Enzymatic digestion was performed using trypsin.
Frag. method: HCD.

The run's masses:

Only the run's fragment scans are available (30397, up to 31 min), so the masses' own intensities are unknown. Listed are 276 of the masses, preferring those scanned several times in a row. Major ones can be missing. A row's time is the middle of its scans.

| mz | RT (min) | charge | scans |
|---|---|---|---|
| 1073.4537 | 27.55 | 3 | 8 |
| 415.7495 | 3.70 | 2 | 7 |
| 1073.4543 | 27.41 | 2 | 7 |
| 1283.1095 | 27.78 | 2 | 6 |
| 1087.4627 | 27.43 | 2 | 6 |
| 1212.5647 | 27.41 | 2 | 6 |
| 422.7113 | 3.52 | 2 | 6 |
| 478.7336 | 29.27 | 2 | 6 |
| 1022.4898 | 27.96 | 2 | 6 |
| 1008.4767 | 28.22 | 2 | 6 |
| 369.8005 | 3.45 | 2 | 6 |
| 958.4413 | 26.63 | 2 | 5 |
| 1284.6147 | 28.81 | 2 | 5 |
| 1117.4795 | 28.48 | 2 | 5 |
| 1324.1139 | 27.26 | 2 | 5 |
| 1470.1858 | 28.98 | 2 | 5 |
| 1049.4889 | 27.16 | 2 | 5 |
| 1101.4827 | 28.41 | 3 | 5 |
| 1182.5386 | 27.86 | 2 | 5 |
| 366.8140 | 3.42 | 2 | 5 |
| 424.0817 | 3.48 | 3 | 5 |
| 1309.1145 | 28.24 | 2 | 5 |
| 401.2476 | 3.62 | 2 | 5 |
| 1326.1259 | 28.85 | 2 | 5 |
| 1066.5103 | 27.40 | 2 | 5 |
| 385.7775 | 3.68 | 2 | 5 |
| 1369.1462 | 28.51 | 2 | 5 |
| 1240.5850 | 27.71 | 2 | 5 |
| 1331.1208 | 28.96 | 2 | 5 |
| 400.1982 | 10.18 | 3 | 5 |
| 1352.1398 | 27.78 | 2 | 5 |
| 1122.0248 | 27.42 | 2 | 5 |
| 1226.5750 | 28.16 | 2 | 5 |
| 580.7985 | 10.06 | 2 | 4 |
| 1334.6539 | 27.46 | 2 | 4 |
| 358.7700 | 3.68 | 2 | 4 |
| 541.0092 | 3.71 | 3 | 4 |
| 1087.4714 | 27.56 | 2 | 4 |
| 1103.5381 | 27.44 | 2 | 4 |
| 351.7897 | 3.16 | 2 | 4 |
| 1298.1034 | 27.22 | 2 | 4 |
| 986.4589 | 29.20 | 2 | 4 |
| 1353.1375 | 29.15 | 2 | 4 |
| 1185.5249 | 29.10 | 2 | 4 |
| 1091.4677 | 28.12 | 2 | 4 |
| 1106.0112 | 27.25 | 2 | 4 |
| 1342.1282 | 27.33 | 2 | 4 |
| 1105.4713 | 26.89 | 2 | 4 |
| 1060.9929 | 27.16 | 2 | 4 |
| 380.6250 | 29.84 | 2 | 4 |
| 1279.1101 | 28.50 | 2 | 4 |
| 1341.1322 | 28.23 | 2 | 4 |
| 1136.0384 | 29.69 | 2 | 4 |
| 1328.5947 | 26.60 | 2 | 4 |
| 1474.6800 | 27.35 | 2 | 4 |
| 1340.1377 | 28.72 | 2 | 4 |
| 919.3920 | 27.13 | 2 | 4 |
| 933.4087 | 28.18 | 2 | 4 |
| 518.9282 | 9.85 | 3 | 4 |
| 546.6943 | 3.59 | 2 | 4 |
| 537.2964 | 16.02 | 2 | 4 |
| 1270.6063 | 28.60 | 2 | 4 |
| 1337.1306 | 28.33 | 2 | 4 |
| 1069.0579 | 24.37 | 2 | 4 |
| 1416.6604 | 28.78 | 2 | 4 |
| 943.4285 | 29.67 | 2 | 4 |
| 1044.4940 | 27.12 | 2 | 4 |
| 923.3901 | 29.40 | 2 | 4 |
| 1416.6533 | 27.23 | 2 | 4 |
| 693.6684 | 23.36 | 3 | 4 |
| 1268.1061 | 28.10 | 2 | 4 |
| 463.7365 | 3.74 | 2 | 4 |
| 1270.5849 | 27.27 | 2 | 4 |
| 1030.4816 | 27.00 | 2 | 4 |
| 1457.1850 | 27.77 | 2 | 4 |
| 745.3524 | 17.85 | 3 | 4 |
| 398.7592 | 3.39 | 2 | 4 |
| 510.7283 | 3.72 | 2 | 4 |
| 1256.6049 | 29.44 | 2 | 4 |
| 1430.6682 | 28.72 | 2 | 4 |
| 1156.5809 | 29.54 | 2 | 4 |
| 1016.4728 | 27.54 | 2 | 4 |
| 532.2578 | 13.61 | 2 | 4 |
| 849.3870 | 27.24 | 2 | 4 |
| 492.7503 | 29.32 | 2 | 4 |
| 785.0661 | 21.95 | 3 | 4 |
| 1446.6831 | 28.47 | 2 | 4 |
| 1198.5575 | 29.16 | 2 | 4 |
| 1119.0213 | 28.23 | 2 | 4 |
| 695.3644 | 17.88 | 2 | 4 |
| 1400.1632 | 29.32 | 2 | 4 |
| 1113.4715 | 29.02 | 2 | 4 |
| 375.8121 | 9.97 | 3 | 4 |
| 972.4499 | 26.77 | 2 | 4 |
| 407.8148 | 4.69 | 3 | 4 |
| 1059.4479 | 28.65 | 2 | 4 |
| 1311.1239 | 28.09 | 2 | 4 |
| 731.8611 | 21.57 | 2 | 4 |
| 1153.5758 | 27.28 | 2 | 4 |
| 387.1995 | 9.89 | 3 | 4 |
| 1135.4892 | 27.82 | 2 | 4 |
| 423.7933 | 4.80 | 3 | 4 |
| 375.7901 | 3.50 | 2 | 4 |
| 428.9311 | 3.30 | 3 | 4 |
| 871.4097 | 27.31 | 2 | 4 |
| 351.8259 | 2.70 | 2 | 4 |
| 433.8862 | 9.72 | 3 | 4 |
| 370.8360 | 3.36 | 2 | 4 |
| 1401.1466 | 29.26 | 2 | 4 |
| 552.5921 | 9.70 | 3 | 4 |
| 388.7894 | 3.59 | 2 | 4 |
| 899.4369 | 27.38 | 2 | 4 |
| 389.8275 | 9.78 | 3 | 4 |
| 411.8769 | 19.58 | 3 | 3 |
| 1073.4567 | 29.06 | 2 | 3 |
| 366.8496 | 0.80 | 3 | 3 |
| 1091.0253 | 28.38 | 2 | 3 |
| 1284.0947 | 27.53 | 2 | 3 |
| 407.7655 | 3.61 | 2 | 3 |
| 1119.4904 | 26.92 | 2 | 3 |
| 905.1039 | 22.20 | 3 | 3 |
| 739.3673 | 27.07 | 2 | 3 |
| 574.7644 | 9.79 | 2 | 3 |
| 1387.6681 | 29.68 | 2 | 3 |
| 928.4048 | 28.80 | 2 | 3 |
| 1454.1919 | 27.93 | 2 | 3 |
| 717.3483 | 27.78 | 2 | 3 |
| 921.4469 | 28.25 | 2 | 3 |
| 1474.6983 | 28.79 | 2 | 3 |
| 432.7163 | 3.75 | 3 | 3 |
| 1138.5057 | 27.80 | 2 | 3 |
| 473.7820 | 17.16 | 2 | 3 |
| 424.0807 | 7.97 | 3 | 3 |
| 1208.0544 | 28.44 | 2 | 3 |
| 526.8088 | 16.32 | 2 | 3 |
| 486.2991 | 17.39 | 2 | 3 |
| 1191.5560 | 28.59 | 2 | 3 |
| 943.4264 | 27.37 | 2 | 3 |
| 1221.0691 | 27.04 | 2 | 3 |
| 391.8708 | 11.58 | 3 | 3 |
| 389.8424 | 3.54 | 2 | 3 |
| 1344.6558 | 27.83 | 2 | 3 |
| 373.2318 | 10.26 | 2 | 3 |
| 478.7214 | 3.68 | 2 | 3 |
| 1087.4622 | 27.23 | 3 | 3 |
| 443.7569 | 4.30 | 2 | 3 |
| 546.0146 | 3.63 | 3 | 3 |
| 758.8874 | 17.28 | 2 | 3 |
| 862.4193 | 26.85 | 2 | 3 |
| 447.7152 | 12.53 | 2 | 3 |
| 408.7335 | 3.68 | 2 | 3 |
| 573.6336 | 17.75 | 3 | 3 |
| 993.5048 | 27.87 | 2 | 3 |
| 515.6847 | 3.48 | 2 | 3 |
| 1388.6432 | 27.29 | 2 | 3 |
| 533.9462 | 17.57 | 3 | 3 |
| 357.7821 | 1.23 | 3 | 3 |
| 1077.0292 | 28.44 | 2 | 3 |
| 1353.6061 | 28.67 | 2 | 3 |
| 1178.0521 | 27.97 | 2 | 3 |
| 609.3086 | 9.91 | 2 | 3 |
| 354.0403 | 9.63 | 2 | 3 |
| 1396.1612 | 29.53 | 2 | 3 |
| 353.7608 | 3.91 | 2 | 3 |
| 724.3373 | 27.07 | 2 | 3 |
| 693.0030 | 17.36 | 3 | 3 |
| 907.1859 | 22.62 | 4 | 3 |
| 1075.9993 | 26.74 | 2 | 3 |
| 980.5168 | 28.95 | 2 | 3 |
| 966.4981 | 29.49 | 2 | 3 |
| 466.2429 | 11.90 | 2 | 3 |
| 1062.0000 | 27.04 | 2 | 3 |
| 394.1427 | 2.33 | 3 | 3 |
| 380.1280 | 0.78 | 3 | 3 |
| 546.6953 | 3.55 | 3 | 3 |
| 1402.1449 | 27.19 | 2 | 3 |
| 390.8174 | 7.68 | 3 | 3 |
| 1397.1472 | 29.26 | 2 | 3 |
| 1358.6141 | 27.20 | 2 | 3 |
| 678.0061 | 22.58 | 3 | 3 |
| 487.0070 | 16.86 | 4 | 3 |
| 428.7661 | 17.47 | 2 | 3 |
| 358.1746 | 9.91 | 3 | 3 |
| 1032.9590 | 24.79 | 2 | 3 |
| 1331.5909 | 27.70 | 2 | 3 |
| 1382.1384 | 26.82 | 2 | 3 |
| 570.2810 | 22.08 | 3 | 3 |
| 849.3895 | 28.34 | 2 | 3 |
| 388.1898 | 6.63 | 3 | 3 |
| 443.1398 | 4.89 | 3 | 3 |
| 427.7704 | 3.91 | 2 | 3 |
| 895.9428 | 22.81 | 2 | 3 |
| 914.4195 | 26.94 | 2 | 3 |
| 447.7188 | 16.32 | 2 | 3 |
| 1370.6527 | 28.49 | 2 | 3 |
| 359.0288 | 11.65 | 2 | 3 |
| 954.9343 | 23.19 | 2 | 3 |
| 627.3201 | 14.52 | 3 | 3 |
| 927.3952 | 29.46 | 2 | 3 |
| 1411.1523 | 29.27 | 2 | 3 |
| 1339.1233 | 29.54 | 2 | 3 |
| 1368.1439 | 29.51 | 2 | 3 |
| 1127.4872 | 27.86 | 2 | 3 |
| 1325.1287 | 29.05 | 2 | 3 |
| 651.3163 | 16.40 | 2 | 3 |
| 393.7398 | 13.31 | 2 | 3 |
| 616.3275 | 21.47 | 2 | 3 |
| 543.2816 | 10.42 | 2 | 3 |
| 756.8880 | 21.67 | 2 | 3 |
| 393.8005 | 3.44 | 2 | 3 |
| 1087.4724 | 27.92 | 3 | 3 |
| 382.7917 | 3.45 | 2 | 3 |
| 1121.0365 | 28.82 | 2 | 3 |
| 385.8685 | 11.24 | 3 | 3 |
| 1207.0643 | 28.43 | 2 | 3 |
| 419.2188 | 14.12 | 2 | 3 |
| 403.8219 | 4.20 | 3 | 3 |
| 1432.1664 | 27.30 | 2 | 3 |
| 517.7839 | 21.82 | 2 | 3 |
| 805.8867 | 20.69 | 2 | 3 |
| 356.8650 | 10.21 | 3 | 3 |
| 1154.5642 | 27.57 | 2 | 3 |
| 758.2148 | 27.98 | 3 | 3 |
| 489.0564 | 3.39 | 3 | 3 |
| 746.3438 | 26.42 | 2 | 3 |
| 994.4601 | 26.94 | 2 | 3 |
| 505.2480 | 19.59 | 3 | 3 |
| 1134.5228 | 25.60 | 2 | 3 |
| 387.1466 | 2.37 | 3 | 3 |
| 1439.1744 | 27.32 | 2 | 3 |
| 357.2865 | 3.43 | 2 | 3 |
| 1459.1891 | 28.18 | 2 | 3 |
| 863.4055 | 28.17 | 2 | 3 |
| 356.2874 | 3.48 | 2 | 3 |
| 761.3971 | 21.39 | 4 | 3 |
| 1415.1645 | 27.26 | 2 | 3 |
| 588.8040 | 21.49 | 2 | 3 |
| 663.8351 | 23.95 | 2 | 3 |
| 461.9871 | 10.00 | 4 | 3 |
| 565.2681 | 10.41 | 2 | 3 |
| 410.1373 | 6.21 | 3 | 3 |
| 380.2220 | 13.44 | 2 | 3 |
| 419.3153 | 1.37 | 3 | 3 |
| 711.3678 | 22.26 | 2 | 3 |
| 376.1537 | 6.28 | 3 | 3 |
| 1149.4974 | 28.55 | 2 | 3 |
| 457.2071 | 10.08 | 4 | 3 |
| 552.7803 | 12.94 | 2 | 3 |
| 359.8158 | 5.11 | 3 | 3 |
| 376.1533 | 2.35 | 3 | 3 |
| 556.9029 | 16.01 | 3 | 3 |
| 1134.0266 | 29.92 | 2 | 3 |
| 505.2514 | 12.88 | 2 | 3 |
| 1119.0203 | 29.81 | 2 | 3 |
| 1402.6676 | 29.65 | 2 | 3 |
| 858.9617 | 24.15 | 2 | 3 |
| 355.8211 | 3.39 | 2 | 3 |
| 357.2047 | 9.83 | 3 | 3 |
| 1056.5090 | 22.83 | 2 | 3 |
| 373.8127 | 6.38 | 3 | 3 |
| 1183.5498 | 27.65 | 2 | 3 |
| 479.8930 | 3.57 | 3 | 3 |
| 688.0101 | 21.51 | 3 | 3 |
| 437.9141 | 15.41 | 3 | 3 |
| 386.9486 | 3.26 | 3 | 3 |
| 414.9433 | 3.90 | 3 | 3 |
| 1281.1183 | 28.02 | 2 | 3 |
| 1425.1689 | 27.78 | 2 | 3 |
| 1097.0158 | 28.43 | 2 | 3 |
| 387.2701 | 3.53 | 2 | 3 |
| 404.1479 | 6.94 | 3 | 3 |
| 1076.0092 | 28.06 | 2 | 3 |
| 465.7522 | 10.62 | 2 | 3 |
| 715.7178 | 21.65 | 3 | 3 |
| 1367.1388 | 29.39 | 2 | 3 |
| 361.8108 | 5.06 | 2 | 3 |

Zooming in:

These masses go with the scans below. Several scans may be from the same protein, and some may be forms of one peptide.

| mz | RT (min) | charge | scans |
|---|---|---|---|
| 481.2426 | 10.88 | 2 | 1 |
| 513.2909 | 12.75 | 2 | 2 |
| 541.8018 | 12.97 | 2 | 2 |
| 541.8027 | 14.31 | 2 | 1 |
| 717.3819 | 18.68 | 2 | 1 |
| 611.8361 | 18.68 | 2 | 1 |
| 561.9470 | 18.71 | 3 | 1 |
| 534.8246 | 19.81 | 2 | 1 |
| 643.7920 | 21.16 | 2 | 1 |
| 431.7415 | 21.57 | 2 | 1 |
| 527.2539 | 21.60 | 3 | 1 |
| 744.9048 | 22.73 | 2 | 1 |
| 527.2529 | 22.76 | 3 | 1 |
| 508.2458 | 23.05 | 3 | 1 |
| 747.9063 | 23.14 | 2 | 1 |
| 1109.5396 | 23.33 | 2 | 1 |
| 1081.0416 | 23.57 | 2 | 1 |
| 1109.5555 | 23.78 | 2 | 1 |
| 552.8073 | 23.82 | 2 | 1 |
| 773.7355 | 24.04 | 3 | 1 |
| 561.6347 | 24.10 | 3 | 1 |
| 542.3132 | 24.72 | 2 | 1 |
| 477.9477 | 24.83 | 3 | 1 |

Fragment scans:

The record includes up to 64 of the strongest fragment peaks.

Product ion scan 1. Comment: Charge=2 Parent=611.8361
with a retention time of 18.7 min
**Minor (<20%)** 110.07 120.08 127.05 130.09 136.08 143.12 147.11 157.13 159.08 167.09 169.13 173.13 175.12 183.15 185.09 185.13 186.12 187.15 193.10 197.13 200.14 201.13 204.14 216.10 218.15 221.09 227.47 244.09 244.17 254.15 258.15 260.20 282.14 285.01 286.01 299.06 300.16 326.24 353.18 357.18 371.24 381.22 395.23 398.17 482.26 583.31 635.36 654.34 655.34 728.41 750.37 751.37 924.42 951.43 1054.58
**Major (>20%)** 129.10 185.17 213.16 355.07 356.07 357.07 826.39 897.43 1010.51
Assigned peaks: 147.11 -> y1; 218.15 -> y2; 381.22 -> y3; 482.26 -> y4; 583.31 -> y5; 654.34 -> y6; 826.39 -> y7; 897.43 -> y8; 1010.51 -> y9; 213.16 -> b2; 326.24 -> b3; 129.10 -> y1-H2O; 130.09 -> y1-NH3; 200.14 -> y2-H2O; 201.13 -> y2-NH3; 185.17 -> a2; 216.10 -> internal-AD[Carbamidomethyl]-CO; 244.09 -> internal-AD[Carbamidomethyl]; 357.18 -> internal-LAD[Carbamidomethyl]; 136.08 -> imm. Y
Assignment: LVLAD[Carbamidomethyl]ATTYAK [high, 90%]

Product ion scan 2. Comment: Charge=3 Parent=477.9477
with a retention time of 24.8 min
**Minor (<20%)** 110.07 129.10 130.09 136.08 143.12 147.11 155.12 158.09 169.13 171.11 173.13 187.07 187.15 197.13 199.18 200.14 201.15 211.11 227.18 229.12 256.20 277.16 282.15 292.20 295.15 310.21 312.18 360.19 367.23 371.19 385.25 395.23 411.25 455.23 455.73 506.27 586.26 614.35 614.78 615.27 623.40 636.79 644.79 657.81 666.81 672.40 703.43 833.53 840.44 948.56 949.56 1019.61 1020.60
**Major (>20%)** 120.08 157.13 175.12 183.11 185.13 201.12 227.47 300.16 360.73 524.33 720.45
Assigned peaks: 175.12 -> y1; 312.18 -> y2; 411.25 -> y3; 524.33 -> y4; 623.40 -> y5; 720.45 -> y6; 360.73 -> y6^2; 833.53 -> y7; 948.56 -> y8; 1019.61 -> y9; 229.12 -> b2; 300.16 -> b3; 158.09 -> y1-NH3; 295.15 -> y2-NH3; 703.43 -> y6-NH3; 211.11 -> b2-H2O; 282.15 -> b3-H2O; 395.23 -> b4-H2O; 201.12 -> a2; 143.12 -> internal-VA-CO; 157.13 -> internal-AI-CO; 169.13 -> internal-PV-CO; 171.11 -> internal-VA; 185.13 -> internal-AI; 187.07 -> internal-AD; 197.13 -> internal-PV; 310.21 -> internal-IPV; 371.19 -> internal-AIAD; 110.07 -> imm. H
Assignment: EVAIADIPVLVHR [very high, 99%]

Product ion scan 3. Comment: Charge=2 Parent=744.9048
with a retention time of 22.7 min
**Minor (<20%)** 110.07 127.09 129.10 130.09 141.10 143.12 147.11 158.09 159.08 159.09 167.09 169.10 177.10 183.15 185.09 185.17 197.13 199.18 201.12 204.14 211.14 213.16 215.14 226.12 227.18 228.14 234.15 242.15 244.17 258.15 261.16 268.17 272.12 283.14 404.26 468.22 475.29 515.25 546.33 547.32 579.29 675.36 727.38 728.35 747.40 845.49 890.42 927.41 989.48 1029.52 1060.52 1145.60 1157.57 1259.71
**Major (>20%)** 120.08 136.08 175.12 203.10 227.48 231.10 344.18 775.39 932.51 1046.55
Assigned peaks: 147.11 -> y1; 234.15 -> y2; 404.26 -> y4; 475.29 -> y5; 546.33 -> y6; 675.36 -> y7; 845.49 -> y9; 932.51 -> y10; 1046.55 -> y11; 1145.60 -> y12; 231.10 -> b2; 344.18 -> b3; 129.10 -> y1-H2O; 130.09 -> y1-NH3; 1029.52 -> y11-NH3; 515.25 -> y11-NH3^2; 203.10 -> a2; 185.17 -> internal-LV-CO; 201.12 -> internal-LS; 213.16 -> internal-LV; 258.15 -> internal-SVA; 272.12 -> internal-AEA
Assignment: TELVNSVAEAAGLSK [high, 90%]

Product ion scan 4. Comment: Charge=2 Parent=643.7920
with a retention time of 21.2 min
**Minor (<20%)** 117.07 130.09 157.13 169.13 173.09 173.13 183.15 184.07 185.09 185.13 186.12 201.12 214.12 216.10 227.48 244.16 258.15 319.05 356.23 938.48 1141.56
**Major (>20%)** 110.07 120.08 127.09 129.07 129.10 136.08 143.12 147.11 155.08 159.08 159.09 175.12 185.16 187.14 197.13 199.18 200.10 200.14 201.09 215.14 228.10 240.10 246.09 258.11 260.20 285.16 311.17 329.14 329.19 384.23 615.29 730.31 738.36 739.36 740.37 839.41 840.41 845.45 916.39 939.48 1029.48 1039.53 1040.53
Assigned peaks: 175.12 -> y1; 615.29 -> y4; 730.31 -> y5; 916.39 -> y6; 1029.48 -> y7; 258.11 -> b2; 240.10 -> b2-H2O; 136.08 -> imm. Y; 159.09 -> imm. W
Assignment: EQLWDYYNR [very high, 99%]

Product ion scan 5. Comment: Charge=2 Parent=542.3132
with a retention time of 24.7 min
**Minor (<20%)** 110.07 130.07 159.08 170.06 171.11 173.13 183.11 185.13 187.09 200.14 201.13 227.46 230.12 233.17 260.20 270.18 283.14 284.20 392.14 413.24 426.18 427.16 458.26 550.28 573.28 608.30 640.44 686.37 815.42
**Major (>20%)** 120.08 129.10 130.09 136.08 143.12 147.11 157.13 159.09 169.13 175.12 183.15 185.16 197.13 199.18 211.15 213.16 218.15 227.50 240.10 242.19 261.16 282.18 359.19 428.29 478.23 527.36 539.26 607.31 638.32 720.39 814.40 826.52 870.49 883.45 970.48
Assigned peaks: 147.11 -> y1; 218.15 -> y2; 428.29 -> y4; 527.36 -> y5; 640.44 -> y6; 826.52 -> y7; 129.10 -> y1-H2O; 130.09 -> y1-NH3; 200.14 -> y2-H2O; 201.13 -> y2-NH3; 240.10 -> b2-H2O; 426.18 -> b3-H2O; 427.16 -> b3-NH3; 539.26 -> b4-H2O; 638.32 -> b5-H2O; 230.12 -> a2; 282.18 -> internal-PLA; 159.09 -> imm. W
Assignment: QEWLVPLAK [very high, 99%]

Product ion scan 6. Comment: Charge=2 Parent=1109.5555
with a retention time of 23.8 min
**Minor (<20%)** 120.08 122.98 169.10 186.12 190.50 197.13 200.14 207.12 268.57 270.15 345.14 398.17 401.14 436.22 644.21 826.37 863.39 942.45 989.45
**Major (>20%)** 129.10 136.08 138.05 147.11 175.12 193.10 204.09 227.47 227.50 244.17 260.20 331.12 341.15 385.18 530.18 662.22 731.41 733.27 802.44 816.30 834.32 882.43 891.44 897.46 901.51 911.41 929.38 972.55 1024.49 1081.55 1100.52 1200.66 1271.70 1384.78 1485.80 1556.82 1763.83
Assigned peaks: 147.11 -> y1; 260.20 -> y2; 731.41 -> y7; 802.44 -> y8; 901.51 -> y9; 972.55 -> y10; 1200.66 -> y12; 1271.70 -> y13; 1384.78 -> y14; 331.12 -> b3; 662.22 -> b6; 733.27 -> b7; 834.32 -> b8; 129.10 -> y1-H2O; 816.30 -> b8-H2O; 929.38 -> b9-H2O
Assignment: [Carbamidomethyl]-SGESEDATIADIAVATNAGQIK [very low, 20%] or SGE[Carbamidomethyl]SEDATIADIAVATNAGQIK [very low, 15%]

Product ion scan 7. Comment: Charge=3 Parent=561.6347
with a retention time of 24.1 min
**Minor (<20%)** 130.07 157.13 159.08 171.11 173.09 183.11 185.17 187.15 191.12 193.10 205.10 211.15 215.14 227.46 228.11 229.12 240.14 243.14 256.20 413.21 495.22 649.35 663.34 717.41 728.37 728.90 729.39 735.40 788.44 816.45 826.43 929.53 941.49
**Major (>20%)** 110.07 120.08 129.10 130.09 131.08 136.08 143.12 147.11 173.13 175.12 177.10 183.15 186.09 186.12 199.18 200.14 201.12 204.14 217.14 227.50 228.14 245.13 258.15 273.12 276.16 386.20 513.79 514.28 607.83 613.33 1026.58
Assigned peaks: 147.11 -> y1; 276.16 -> y2; 413.21 -> y3; 613.33 -> y5; 826.43 -> y7; 649.35 -> y11^2; 159.08 -> b1; 273.12 -> b2; 386.20 -> b3; 129.10 -> y1-H2O; 130.09 -> y1-NH3; 258.15 -> y2-H2O; 130.07 -> y2-NH3^2; 131.08 -> a1; 110.07 -> imm. H; 120.08 -> imm. F
Assignment: [Carbamidomethyl]-TNIPFLNNVVTHEK [high, 90%]

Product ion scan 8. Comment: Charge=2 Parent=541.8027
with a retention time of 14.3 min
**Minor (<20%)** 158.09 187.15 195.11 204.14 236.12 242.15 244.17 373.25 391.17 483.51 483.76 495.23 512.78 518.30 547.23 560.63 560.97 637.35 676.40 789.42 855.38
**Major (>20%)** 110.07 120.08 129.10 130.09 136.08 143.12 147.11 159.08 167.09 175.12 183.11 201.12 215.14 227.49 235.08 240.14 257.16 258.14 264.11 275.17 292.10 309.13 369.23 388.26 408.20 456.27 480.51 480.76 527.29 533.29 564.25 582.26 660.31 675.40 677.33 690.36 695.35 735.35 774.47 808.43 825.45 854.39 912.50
Assigned peaks: 147.11 -> y1; 275.17 -> y2; 388.26 -> y3; 675.40 -> y6; 774.47 -> y7; 456.27 -> y8^2; 309.13 -> b2; 408.20 -> b3; 495.23 -> b4; 582.26 -> b5; 695.35 -> b6; 808.43 -> b7; 129.10 -> y1-H2O; 130.09 -> y1-NH3; 257.16 -> y2-H2O; 258.14 -> y2-NH3; 292.10 -> b2-NH3; 391.17 -> b3-NH3; 564.25 -> b5-H2O; 677.33 -> b6-H2O; 533.29 -> parent-NH3^2; 183.11 -> internal-SI-H2O; 201.12 -> internal-SI; 242.15 -> internal-LQ; 110.07 -> imm. H
Assignment: [Carbamidomethyl]-NHVSSILQK [moderate, 80%] or NH[Carbamidomethyl]VSSILQK [very low, 5%]

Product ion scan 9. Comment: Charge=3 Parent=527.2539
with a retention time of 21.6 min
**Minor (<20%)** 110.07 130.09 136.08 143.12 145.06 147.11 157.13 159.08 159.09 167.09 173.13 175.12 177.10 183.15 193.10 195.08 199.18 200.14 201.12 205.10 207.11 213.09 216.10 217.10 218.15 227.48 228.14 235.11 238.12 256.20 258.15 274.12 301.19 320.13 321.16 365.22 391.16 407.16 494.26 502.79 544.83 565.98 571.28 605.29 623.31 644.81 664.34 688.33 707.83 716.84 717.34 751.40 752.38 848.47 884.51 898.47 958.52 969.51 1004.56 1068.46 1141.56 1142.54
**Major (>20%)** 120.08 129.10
Assigned peaks: 147.11 -> y1; 218.15 -> y2; 365.22 -> y3; 494.26 -> y4; 623.31 -> y5; 751.40 -> y6; 898.47 -> y7; 969.51 -> y8; 1141.56 -> y9; 571.28 -> y9^2; 644.81 -> y10^2; 688.33 -> y11^2; 716.84 -> y12^2; 205.10 -> b2; 129.10 -> y1-H2O; 130.09 -> y1-NH3; 200.14 -> y2-H2O; 201.12 -> y2-NH3; 605.29 -> y5-H2O; 707.83 -> y12-H2O^2; 274.12 -> b3-H2O; 1068.46 -> b9-H2O; 177.10 -> a2; 145.06 -> internal-GS; 258.15 -> internal-KE; 320.13 -> internal-FD[Carbamidomethyl]; 391.16 -> internal-FD[Carbamidomethyl]A; 407.16 -> internal-SFD[Carbamidomethyl]; 120.08 -> imm. F; 717.34 -> y12^2 iso1
Assignment: FGSFD[Carbamidomethyl]AFKEEFAK [high, 90%]

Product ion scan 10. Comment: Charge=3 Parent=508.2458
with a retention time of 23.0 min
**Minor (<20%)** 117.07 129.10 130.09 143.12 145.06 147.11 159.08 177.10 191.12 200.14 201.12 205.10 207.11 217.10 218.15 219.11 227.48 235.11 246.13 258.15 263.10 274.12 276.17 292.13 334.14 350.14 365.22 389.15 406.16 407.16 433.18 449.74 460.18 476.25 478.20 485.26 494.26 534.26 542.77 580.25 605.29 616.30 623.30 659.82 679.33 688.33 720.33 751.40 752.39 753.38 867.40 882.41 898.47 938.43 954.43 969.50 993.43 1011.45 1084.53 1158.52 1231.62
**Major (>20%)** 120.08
Relative to scan 9, the neutral mass is about 57.02 Da lighter. Recurring here: scan 9's y1, y2, y3, y4, y5, y6, y7 and y8. Shifted by that mass, divided by the ion's charge: that scan's y9 to 1084.53, y9^2 to 542.77, y10^2 to 616.30, y11^2 to 659.82, y12^2 to 688.33.
Assigned peaks: 147.11 -> y1; 218.15 -> y2; 365.22 -> y3; 494.26 -> y4; 623.30 -> y5; 751.40 -> y6; 898.47 -> y7; 449.74 -> y7^2; 969.50 -> y8; 485.26 -> y8^2; 1084.53 -> y9; 542.77 -> y9^2; 1231.62 -> y10; 616.30 -> y10^2; 659.82 -> y11^2; 688.33 -> y12^2; 205.10 -> b2; 292.13 -> b3; 1158.52 -> b10; 129.10 -> y1-H2O; 130.09 -> y1-NH3; 200.14 -> y2-H2O; 201.12 -> y2-NH3; 476.25 -> y4-H2O; 605.29 -> y5-H2O; 534.26 -> y9-NH3^2; 679.33 -> y12-H2O^2; 274.12 -> b3-H2O; 882.41 -> b8-H2O; 1011.45 -> b9-H2O; 177.10 -> a2; 117.07 -> internal-GS-CO; 145.06 -> internal-GS; 191.12 -> internal-AF-CO; 207.11 -> internal-SF-CO; 219.11 -> internal-AF; 235.11 -> internal-SF; 258.15 -> internal-KE; 263.10 -> internal-FD; 276.17 -> internal-FK; 334.14 -> internal-FDA; 350.14 -> internal-SFD; 406.16 -> internal-EEF; 407.16 -> internal-GSFD; 120.08 -> imm. F
Assignment: FGSFDAFKEEFAK [very high, 99%]

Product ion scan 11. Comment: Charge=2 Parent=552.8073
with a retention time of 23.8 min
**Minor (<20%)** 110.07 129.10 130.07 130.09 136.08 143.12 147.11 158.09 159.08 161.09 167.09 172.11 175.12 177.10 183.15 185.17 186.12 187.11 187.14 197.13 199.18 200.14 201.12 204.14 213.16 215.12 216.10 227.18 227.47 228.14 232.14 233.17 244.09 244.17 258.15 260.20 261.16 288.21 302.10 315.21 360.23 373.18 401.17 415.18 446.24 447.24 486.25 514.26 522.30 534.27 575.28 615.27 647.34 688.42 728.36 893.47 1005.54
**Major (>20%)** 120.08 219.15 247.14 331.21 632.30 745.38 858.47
Assigned peaks: 175.12 -> y1; 232.14 -> y2; 331.21 -> y3; 446.24 -> y4; 575.28 -> y5; 632.30 -> y6; 745.38 -> y7; 858.47 -> y8; 1005.54 -> y9; 247.14 -> b2; 360.23 -> b3; 158.09 -> y1-NH3; 215.12 -> y2-NH3; 728.36 -> y7-NH3; 219.15 -> a2; 199.18 -> internal-IL-CO; 227.18 -> internal-IL; 233.17 -> internal-FI-CO; 261.16 -> internal-FI; 302.10 -> internal-GED; 401.17 -> internal-GEDV; 415.18 -> internal-LGED; 120.08 -> imm. F
Assignment: VFILGEDVGR [very high, 99%]

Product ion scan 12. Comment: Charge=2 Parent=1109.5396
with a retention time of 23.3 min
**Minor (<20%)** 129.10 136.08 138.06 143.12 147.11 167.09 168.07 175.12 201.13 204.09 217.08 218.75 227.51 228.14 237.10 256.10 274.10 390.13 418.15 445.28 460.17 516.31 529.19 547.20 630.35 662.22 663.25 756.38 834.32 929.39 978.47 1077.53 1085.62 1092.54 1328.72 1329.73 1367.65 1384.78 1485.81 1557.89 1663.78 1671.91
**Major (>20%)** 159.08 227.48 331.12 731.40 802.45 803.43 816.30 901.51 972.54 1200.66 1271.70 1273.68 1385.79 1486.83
Assigned peaks: 147.11 -> y1; 445.28 -> y4; 516.31 -> y5; 630.35 -> y6; 731.40 -> y7; 802.45 -> y8; 901.51 -> y9; 972.54 -> y10; 1085.62 -> y11; 1200.66 -> y12; 1271.70 -> y13; 1384.78 -> y14; 1485.81 -> y15; 1671.91 -> y17; 331.12 -> b3; 418.15 -> b4; 547.20 -> b5; 662.22 -> b6; 834.32 -> b8; 129.10 -> y1-H2O; 529.19 -> b5-H2O; 816.30 -> b8-H2O; 929.39 -> b9-H2O; 274.10 -> internal-GES; 1385.79 -> y14 iso1; 1486.83 -> y15 iso1
Assignment: [Carbamidomethyl]-SGESEDATIADIAVATNAGQIK [low, 50%] or SGE[Carbamidomethyl]SEDATIADIAVATNAGQIK [very low, 15%]

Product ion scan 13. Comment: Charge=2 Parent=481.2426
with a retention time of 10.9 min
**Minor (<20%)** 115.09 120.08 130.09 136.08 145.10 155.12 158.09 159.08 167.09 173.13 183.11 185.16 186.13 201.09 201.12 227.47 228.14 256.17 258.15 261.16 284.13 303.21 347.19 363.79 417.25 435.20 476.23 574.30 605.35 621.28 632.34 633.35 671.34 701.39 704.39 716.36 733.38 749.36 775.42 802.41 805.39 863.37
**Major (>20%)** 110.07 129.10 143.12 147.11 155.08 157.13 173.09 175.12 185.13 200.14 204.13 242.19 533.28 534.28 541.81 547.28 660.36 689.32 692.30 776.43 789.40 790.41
Assigned peaks: 147.11 -> y1; 347.19 -> y3; 476.23 -> y4; 547.28 -> y5; 660.36 -> y6; 789.40 -> y7; 173.09 -> b2; 129.10 -> y1-H2O; 130.09 -> y1-NH3; 258.15 -> y2-H2O; 155.08 -> b2-H2O; 284.13 -> b3-H2O; 145.10 -> a2
Assignment: ATEIAEAEK [very high, 99%]

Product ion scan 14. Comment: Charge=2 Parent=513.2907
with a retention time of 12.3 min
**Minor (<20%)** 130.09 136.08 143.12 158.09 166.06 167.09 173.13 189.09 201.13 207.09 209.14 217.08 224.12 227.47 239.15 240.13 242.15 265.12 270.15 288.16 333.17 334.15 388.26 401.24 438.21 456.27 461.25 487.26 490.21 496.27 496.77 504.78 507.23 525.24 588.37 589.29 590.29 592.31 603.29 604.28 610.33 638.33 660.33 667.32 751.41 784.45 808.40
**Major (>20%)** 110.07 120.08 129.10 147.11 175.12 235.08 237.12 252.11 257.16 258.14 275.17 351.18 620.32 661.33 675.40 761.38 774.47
Assigned peaks: 147.11 -> y1; 275.17 -> y2; 388.26 -> y3; 588.37 -> y5; 675.40 -> y6; 774.47 -> y7; 456.27 -> y8^2; 252.11 -> b2; 351.18 -> b3; 438.21 -> b4; 525.24 -> b5; 638.33 -> b6; 751.41 -> b7; 129.10 -> y1-H2O; 130.09 -> y1-NH3; 257.16 -> y2-H2O; 258.14 -> y2-NH3; 235.08 -> b2-NH3; 333.17 -> b3-H2O; 334.15 -> b3-NH3; 507.23 -> b5-H2O; 620.32 -> b6-H2O; 224.12 -> a2; 610.33 -> a6; 504.78 -> parent-NH3^2; 173.13 -> internal-SI-CO; 201.13 -> internal-SI; 242.15 -> internal-LQ; 270.15 -> internal-SSI-H2O; 288.16 -> internal-SSI; 401.24 -> internal-SSIL; 110.07 -> imm. H
Assignment: NHVSSILQK [very high, 99%]

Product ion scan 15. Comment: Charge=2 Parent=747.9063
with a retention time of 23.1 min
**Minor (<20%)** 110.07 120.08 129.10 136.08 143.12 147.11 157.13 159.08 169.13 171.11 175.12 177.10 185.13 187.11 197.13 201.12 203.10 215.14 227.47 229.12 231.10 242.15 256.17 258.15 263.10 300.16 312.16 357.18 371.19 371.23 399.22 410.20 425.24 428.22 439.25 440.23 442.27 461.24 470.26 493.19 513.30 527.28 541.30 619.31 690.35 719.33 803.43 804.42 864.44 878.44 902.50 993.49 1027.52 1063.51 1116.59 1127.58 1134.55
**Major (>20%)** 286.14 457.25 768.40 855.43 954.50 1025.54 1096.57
Assigned peaks: 175.12 -> y1; 457.25 -> y4; 768.40 -> y7; 855.43 -> y8; 428.22 -> y8^2; 954.50 -> y9; 1025.54 -> y10; 1096.57 -> y11; 171.11 -> b2; 286.14 -> b3; 399.22 -> b4; 470.26 -> b5; 541.30 -> b6; 440.23 -> y4-NH3; 143.12 -> a2; 258.15 -> a3; 442.27 -> a5; 513.30 -> a6; 157.13 -> internal-LA-CO; 169.13 -> internal-PV-CO; 185.13 -> internal-LA; 187.11 -> internal-VS; 197.13 -> internal-PV; 201.12 -> internal-ID-CO; 229.12 -> internal-ID; 256.17 -> internal-LAA; 300.16 -> internal-DLA; 312.16 -> internal-PVD; 371.19 -> internal-DLAA
Assignment: GIDLAAVSPVDPQGR [high, 90%]

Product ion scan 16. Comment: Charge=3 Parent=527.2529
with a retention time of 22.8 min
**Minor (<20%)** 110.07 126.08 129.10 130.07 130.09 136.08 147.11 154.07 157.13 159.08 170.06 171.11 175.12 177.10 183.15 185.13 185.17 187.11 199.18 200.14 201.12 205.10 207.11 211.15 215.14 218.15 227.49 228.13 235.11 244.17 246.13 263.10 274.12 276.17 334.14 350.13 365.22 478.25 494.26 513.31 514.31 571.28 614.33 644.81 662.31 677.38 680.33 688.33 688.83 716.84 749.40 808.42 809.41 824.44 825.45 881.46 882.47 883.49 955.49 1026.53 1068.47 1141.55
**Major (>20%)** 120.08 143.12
Same precursor as scan 9. A modification may sit on another residue here, which would move the fragments between the two sites. Shared peaks include that scan's y2, y3, y4, y9, y9^2, y10^2, y11^2 and y12^2.
Assigned peaks: 147.11 -> y1; 218.15 -> y2; 365.22 -> y3; 494.26 -> y4; 680.33 -> y5; 808.42 -> y6; 955.49 -> y7; 478.25 -> y7^2; 1026.53 -> y8; 1141.55 -> y9; 571.28 -> y9^2; 644.81 -> y10^2; 688.33 -> y11^2; 716.84 -> y12^2; 205.10 -> b2; 129.10 -> y1-H2O; 130.09 -> y1-NH3; 200.14 -> y2-H2O; 201.12 -> y2-NH3; 662.31 -> y5-H2O; 274.12 -> b3-H2O; 1068.47 -> b9-H2O; 177.10 -> a2; 207.11 -> internal-SF-CO; 235.11 -> internal-SF; 263.10 -> internal-FD; 276.17 -> internal-FK; 334.14 -> internal-FDA; 350.13 -> internal-SFD; 120.08 -> imm. F; 688.83 -> y11^2 iso1
Assignment: FGSFDAFKE[Carbamidomethyl]EFAK [moderate, 80%] or FGSFDAFKEE[Carbamidomethyl]FAK [very low, 5%]

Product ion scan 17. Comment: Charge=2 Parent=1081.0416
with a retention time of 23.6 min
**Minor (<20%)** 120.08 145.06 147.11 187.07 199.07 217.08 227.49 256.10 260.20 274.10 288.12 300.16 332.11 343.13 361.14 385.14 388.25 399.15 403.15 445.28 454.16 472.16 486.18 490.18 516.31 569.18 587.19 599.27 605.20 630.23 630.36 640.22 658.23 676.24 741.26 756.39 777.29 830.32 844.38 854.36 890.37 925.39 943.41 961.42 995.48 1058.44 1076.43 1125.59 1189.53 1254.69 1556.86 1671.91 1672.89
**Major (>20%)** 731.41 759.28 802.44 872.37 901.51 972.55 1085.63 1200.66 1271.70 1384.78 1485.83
Assigned peaks: 147.11 -> y1; 260.20 -> y2; 388.25 -> y3; 445.28 -> y4; 516.31 -> y5; 630.36 -> y6; 731.41 -> y7; 802.44 -> y8; 901.51 -> y9; 972.55 -> y10; 1085.63 -> y11; 1200.66 -> y12; 1271.70 -> y13; 1384.78 -> y14; 1485.83 -> y15; 1556.86 -> y16; 1671.91 -> y17; 145.06 -> b2; 274.10 -> b3; 361.14 -> b4; 490.18 -> b5; 605.20 -> b6; 676.24 -> b7; 777.29 -> b8; 890.37 -> b9; 961.42 -> b10; 1076.43 -> b11; 1189.53 -> b12; 1254.69 -> y13-NH3; 256.10 -> b3-H2O; 343.13 -> b4-H2O; 472.16 -> b5-H2O; 587.19 -> b6-H2O; 658.23 -> b7-H2O; 759.28 -> b8-H2O; 872.37 -> b9-H2O; 943.41 -> b10-H2O; 1058.44 -> b11-H2O; 187.07 -> internal-GE; 199.07 -> internal-ES-H2O; 217.08 -> internal-ES; 288.12 -> internal-DAT; 300.16 -> internal-IAD; 332.11 -> internal-SED; 403.15 -> internal-GESE
Assignment: SGESEDATIADIAVATNAGQIK [very high, 99%]

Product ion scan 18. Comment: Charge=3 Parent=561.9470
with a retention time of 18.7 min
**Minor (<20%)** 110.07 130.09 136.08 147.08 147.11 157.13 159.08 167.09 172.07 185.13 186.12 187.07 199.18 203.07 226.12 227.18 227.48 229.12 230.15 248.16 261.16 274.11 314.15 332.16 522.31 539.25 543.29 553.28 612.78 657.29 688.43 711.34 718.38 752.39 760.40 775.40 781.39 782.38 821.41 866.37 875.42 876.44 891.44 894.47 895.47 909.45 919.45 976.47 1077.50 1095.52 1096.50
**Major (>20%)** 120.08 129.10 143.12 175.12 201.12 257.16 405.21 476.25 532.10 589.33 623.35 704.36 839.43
Assigned peaks: 147.11 -> y1; 261.16 -> y2; 405.21 -> y4; 476.25 -> y5; 589.33 -> y6; 704.36 -> y7; 775.40 -> y8; 919.45 -> y10; 976.47 -> y11; 230.15 -> b2; 909.45 -> b9; 1095.52 -> b11; 129.10 -> y1-H2O; 130.09 -> y1-NH3; 543.29 -> b5-H2O; 891.44 -> b9-H2O; 1077.50 -> b11-H2O; 539.25 -> b11-H2O^2; 274.11 -> internal-SAD; 314.15 -> internal-PSF-H2O; 332.16 -> internal-PSF; 120.08 -> imm. F
Assignment: KTPSFFGGSADLAGSNK [very high, 99%]

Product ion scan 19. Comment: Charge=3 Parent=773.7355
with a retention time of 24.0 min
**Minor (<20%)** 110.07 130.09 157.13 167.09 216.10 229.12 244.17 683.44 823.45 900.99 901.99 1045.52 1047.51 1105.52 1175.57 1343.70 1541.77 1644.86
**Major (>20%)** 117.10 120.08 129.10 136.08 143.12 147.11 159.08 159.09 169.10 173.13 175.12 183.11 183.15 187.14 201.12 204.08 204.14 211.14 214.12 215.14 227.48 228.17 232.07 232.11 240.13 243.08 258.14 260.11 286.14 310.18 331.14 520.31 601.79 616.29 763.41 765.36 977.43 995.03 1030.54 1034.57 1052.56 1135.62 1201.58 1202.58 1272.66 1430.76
Assigned peaks: 147.11 -> y1; 310.18 -> y2; 520.31 -> y4; 763.41 -> y6; 1034.57 -> y9; 1135.62 -> y10; 1272.66 -> y11; 1343.70 -> y12; 1430.76 -> y13; 1644.86 -> y15; 900.99 -> y17^2; 995.03 -> y19^2; 1030.54 -> y20^2; 260.11 -> b2; 331.14 -> b3; 1047.51 -> b11; 129.10 -> y1-H2O; 130.09 -> y1-NH3; 232.11 -> a2; 240.13 -> internal-TGV-H2O; 258.14 -> internal-TGV; 110.07 -> imm. H; 136.08 -> imm. Y; 159.09 -> imm. W
Assignment: VC[Carbamidomethyl]ASTGVTLSAHTSLAGWPLYK [very high, 99%]

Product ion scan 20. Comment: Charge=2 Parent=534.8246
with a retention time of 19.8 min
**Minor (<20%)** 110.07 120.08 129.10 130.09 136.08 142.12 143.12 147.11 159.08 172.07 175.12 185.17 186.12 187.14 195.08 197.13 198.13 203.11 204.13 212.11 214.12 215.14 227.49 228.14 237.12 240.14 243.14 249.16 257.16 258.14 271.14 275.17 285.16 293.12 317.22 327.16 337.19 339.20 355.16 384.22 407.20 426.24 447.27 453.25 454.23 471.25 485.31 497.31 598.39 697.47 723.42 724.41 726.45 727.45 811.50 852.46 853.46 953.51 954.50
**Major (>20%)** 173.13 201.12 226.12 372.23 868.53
Assigned peaks: 147.11 -> y1; 275.17 -> y2; 372.23 -> y3; 485.31 -> y4; 598.39 -> y5; 697.47 -> y6; 811.50 -> y7; 868.53 -> y8; 201.12 -> b2; 258.14 -> b3; 471.25 -> b5; 129.10 -> y1-H2O; 130.09 -> y1-NH3; 257.16 -> y2-H2O; 240.14 -> b3-H2O; 355.16 -> b4-NH3; 453.25 -> b5-H2O; 454.23 -> b5-NH3; 173.13 -> a2; 172.07 -> internal-GN; 186.12 -> internal-NV-CO; 214.12 -> internal-NV; 226.12 -> internal-PQ; 271.14 -> internal-GNV; 285.16 -> internal-LGN; 339.20 -> internal-IPQ; 384.22 -> internal-LGNV
Assignment: SLGNVIIPQK [very high, 99%]

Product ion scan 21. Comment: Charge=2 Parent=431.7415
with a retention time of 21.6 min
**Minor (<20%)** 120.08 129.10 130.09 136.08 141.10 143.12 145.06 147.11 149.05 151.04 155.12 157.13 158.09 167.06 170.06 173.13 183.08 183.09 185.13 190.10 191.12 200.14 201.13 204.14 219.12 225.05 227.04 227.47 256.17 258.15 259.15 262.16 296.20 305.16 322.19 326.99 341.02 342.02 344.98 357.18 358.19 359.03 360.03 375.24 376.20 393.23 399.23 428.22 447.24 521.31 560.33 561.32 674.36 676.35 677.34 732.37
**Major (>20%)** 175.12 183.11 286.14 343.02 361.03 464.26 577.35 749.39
Assigned peaks: 175.12 -> y1; 322.19 -> y2; 393.23 -> y3; 464.26 -> y4; 577.35 -> y5; 749.39 -> y6; 286.14 -> b2; 399.23 -> b3; 158.09 -> y1-NH3; 305.16 -> y2-NH3; 376.20 -> y3-NH3; 447.24 -> y4-NH3; 560.33 -> y5-NH3; 732.37 -> y6-NH3; 258.15 -> a2; 157.13 -> internal-LA-CO; 185.13 -> internal-LA; 256.17 -> internal-LAA; 357.18 -> internal-D[Carbamidomethyl]LA; 428.22 -> internal-D[Carbamidomethyl]LAA; 120.08 -> imm. F
Assignment: LD[Carbamidomethyl]LAAFR [high, 90%]

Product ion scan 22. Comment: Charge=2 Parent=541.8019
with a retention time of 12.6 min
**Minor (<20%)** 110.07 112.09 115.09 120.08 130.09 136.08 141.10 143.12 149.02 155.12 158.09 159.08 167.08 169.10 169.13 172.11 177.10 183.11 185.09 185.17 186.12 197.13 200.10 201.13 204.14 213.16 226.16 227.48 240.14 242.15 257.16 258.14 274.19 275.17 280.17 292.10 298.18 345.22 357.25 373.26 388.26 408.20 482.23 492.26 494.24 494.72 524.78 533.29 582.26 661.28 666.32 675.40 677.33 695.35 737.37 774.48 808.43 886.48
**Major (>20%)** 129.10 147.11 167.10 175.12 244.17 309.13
Assigned peaks: 147.11 -> y1; 275.17 -> y2; 388.26 -> y3; 675.40 -> y6; 774.48 -> y7; 309.13 -> b2; 408.20 -> b3; 582.26 -> b5; 695.35 -> b6; 808.43 -> b7; 129.10 -> y1-H2O; 130.09 -> y1-NH3; 257.16 -> y2-H2O; 258.14 -> y2-NH3; 292.10 -> b2-NH3; 677.33 -> b6-H2O; 533.29 -> parent-NH3^2; 110.07 -> imm. H
Assignment: NH[Carbamidomethyl]VSSILQK [low, 40%] or [Carbamidomethyl]-NHVSSILQK [very low, 35%]

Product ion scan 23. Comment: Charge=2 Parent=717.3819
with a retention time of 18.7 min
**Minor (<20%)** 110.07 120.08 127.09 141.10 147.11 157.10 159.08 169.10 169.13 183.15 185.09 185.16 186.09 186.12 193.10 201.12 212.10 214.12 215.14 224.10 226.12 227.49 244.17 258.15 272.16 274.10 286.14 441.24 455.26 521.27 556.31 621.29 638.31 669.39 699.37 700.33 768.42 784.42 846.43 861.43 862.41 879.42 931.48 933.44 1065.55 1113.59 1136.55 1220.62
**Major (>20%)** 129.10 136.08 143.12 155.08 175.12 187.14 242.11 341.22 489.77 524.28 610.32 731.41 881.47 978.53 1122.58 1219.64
Assigned peaks: 147.11 -> y1; 244.17 -> y2; 341.22 -> y3; 455.26 -> y4; 556.31 -> y5; 669.39 -> y6; 784.42 -> y7; 881.47 -> y8; 441.24 -> y8^2; 978.53 -> y9; 489.77 -> y9^2; 1065.55 -> y10; 1122.58 -> y11; 1219.64 -> y12; 610.32 -> y12^2; 215.14 -> b2; 129.10 -> y1-H2O; 524.28 -> y10-H2O^2; 187.14 -> a2; 127.09 -> internal-PG-CO; 155.08 -> internal-PG; 157.10 -> internal-SP-CO; 185.09 -> internal-SP; 212.10 -> internal-NP; 224.10 -> internal-PGS-H2O; 242.11 -> internal-PGS; 638.31 -> internal-PPDLTN
Assignment: TIPGSPPDLTNPPK [very high, 99%]

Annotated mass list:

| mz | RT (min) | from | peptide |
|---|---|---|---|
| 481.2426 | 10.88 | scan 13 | ATEIAEAEK |
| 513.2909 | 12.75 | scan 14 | NHVSSILQK |
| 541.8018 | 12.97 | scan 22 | NH[Carbamidomethyl]VSSILQK (only a guess) |
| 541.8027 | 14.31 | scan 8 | [Carbamidomethyl]-NHVSSILQK (site uncertain) |
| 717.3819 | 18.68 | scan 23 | TIPGSPPDLTNPPK |
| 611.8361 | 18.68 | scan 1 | LVLAD[Carbamidomethyl]ATTYAK |
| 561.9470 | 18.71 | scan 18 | KTPSFFGGSADLAGSNK |
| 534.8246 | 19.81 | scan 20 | SLGNVIIPQK |
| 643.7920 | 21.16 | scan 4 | EQLWDYYNR |
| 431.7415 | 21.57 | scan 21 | LD[Carbamidomethyl]LAAFR |
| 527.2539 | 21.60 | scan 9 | FGSFD[Carbamidomethyl]AFKEEFAK |
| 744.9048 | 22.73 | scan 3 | TELVNSVAEAAGLSK |
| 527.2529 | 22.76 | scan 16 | FGSFDAFKE[Carbamidomethyl]EFAK (site uncertain) |
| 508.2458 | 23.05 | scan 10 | FGSFDAFKEEFAK |
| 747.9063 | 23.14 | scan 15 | GIDLAAVSPVDPQGR |
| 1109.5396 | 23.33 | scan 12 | [Carbamidomethyl]-SGESEDATIADIAVATNAGQIK (uncertain) |
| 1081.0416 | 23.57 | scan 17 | SGESEDATIADIAVATNAGQIK |
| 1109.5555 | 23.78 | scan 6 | [Carbamidomethyl]-SGESEDATIADIAVATNAGQIK (only a guess) |
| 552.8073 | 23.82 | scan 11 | VFILGEDVGR |
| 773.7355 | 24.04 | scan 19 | VC[Carbamidomethyl]ASTGVTLSAHTSLAGWPLYK |
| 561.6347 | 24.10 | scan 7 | [Carbamidomethyl]-TNIPFLNNVVTHEK |
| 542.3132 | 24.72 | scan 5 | QEWLVPLAK |
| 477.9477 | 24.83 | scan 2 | EVAIADIPVLVHR |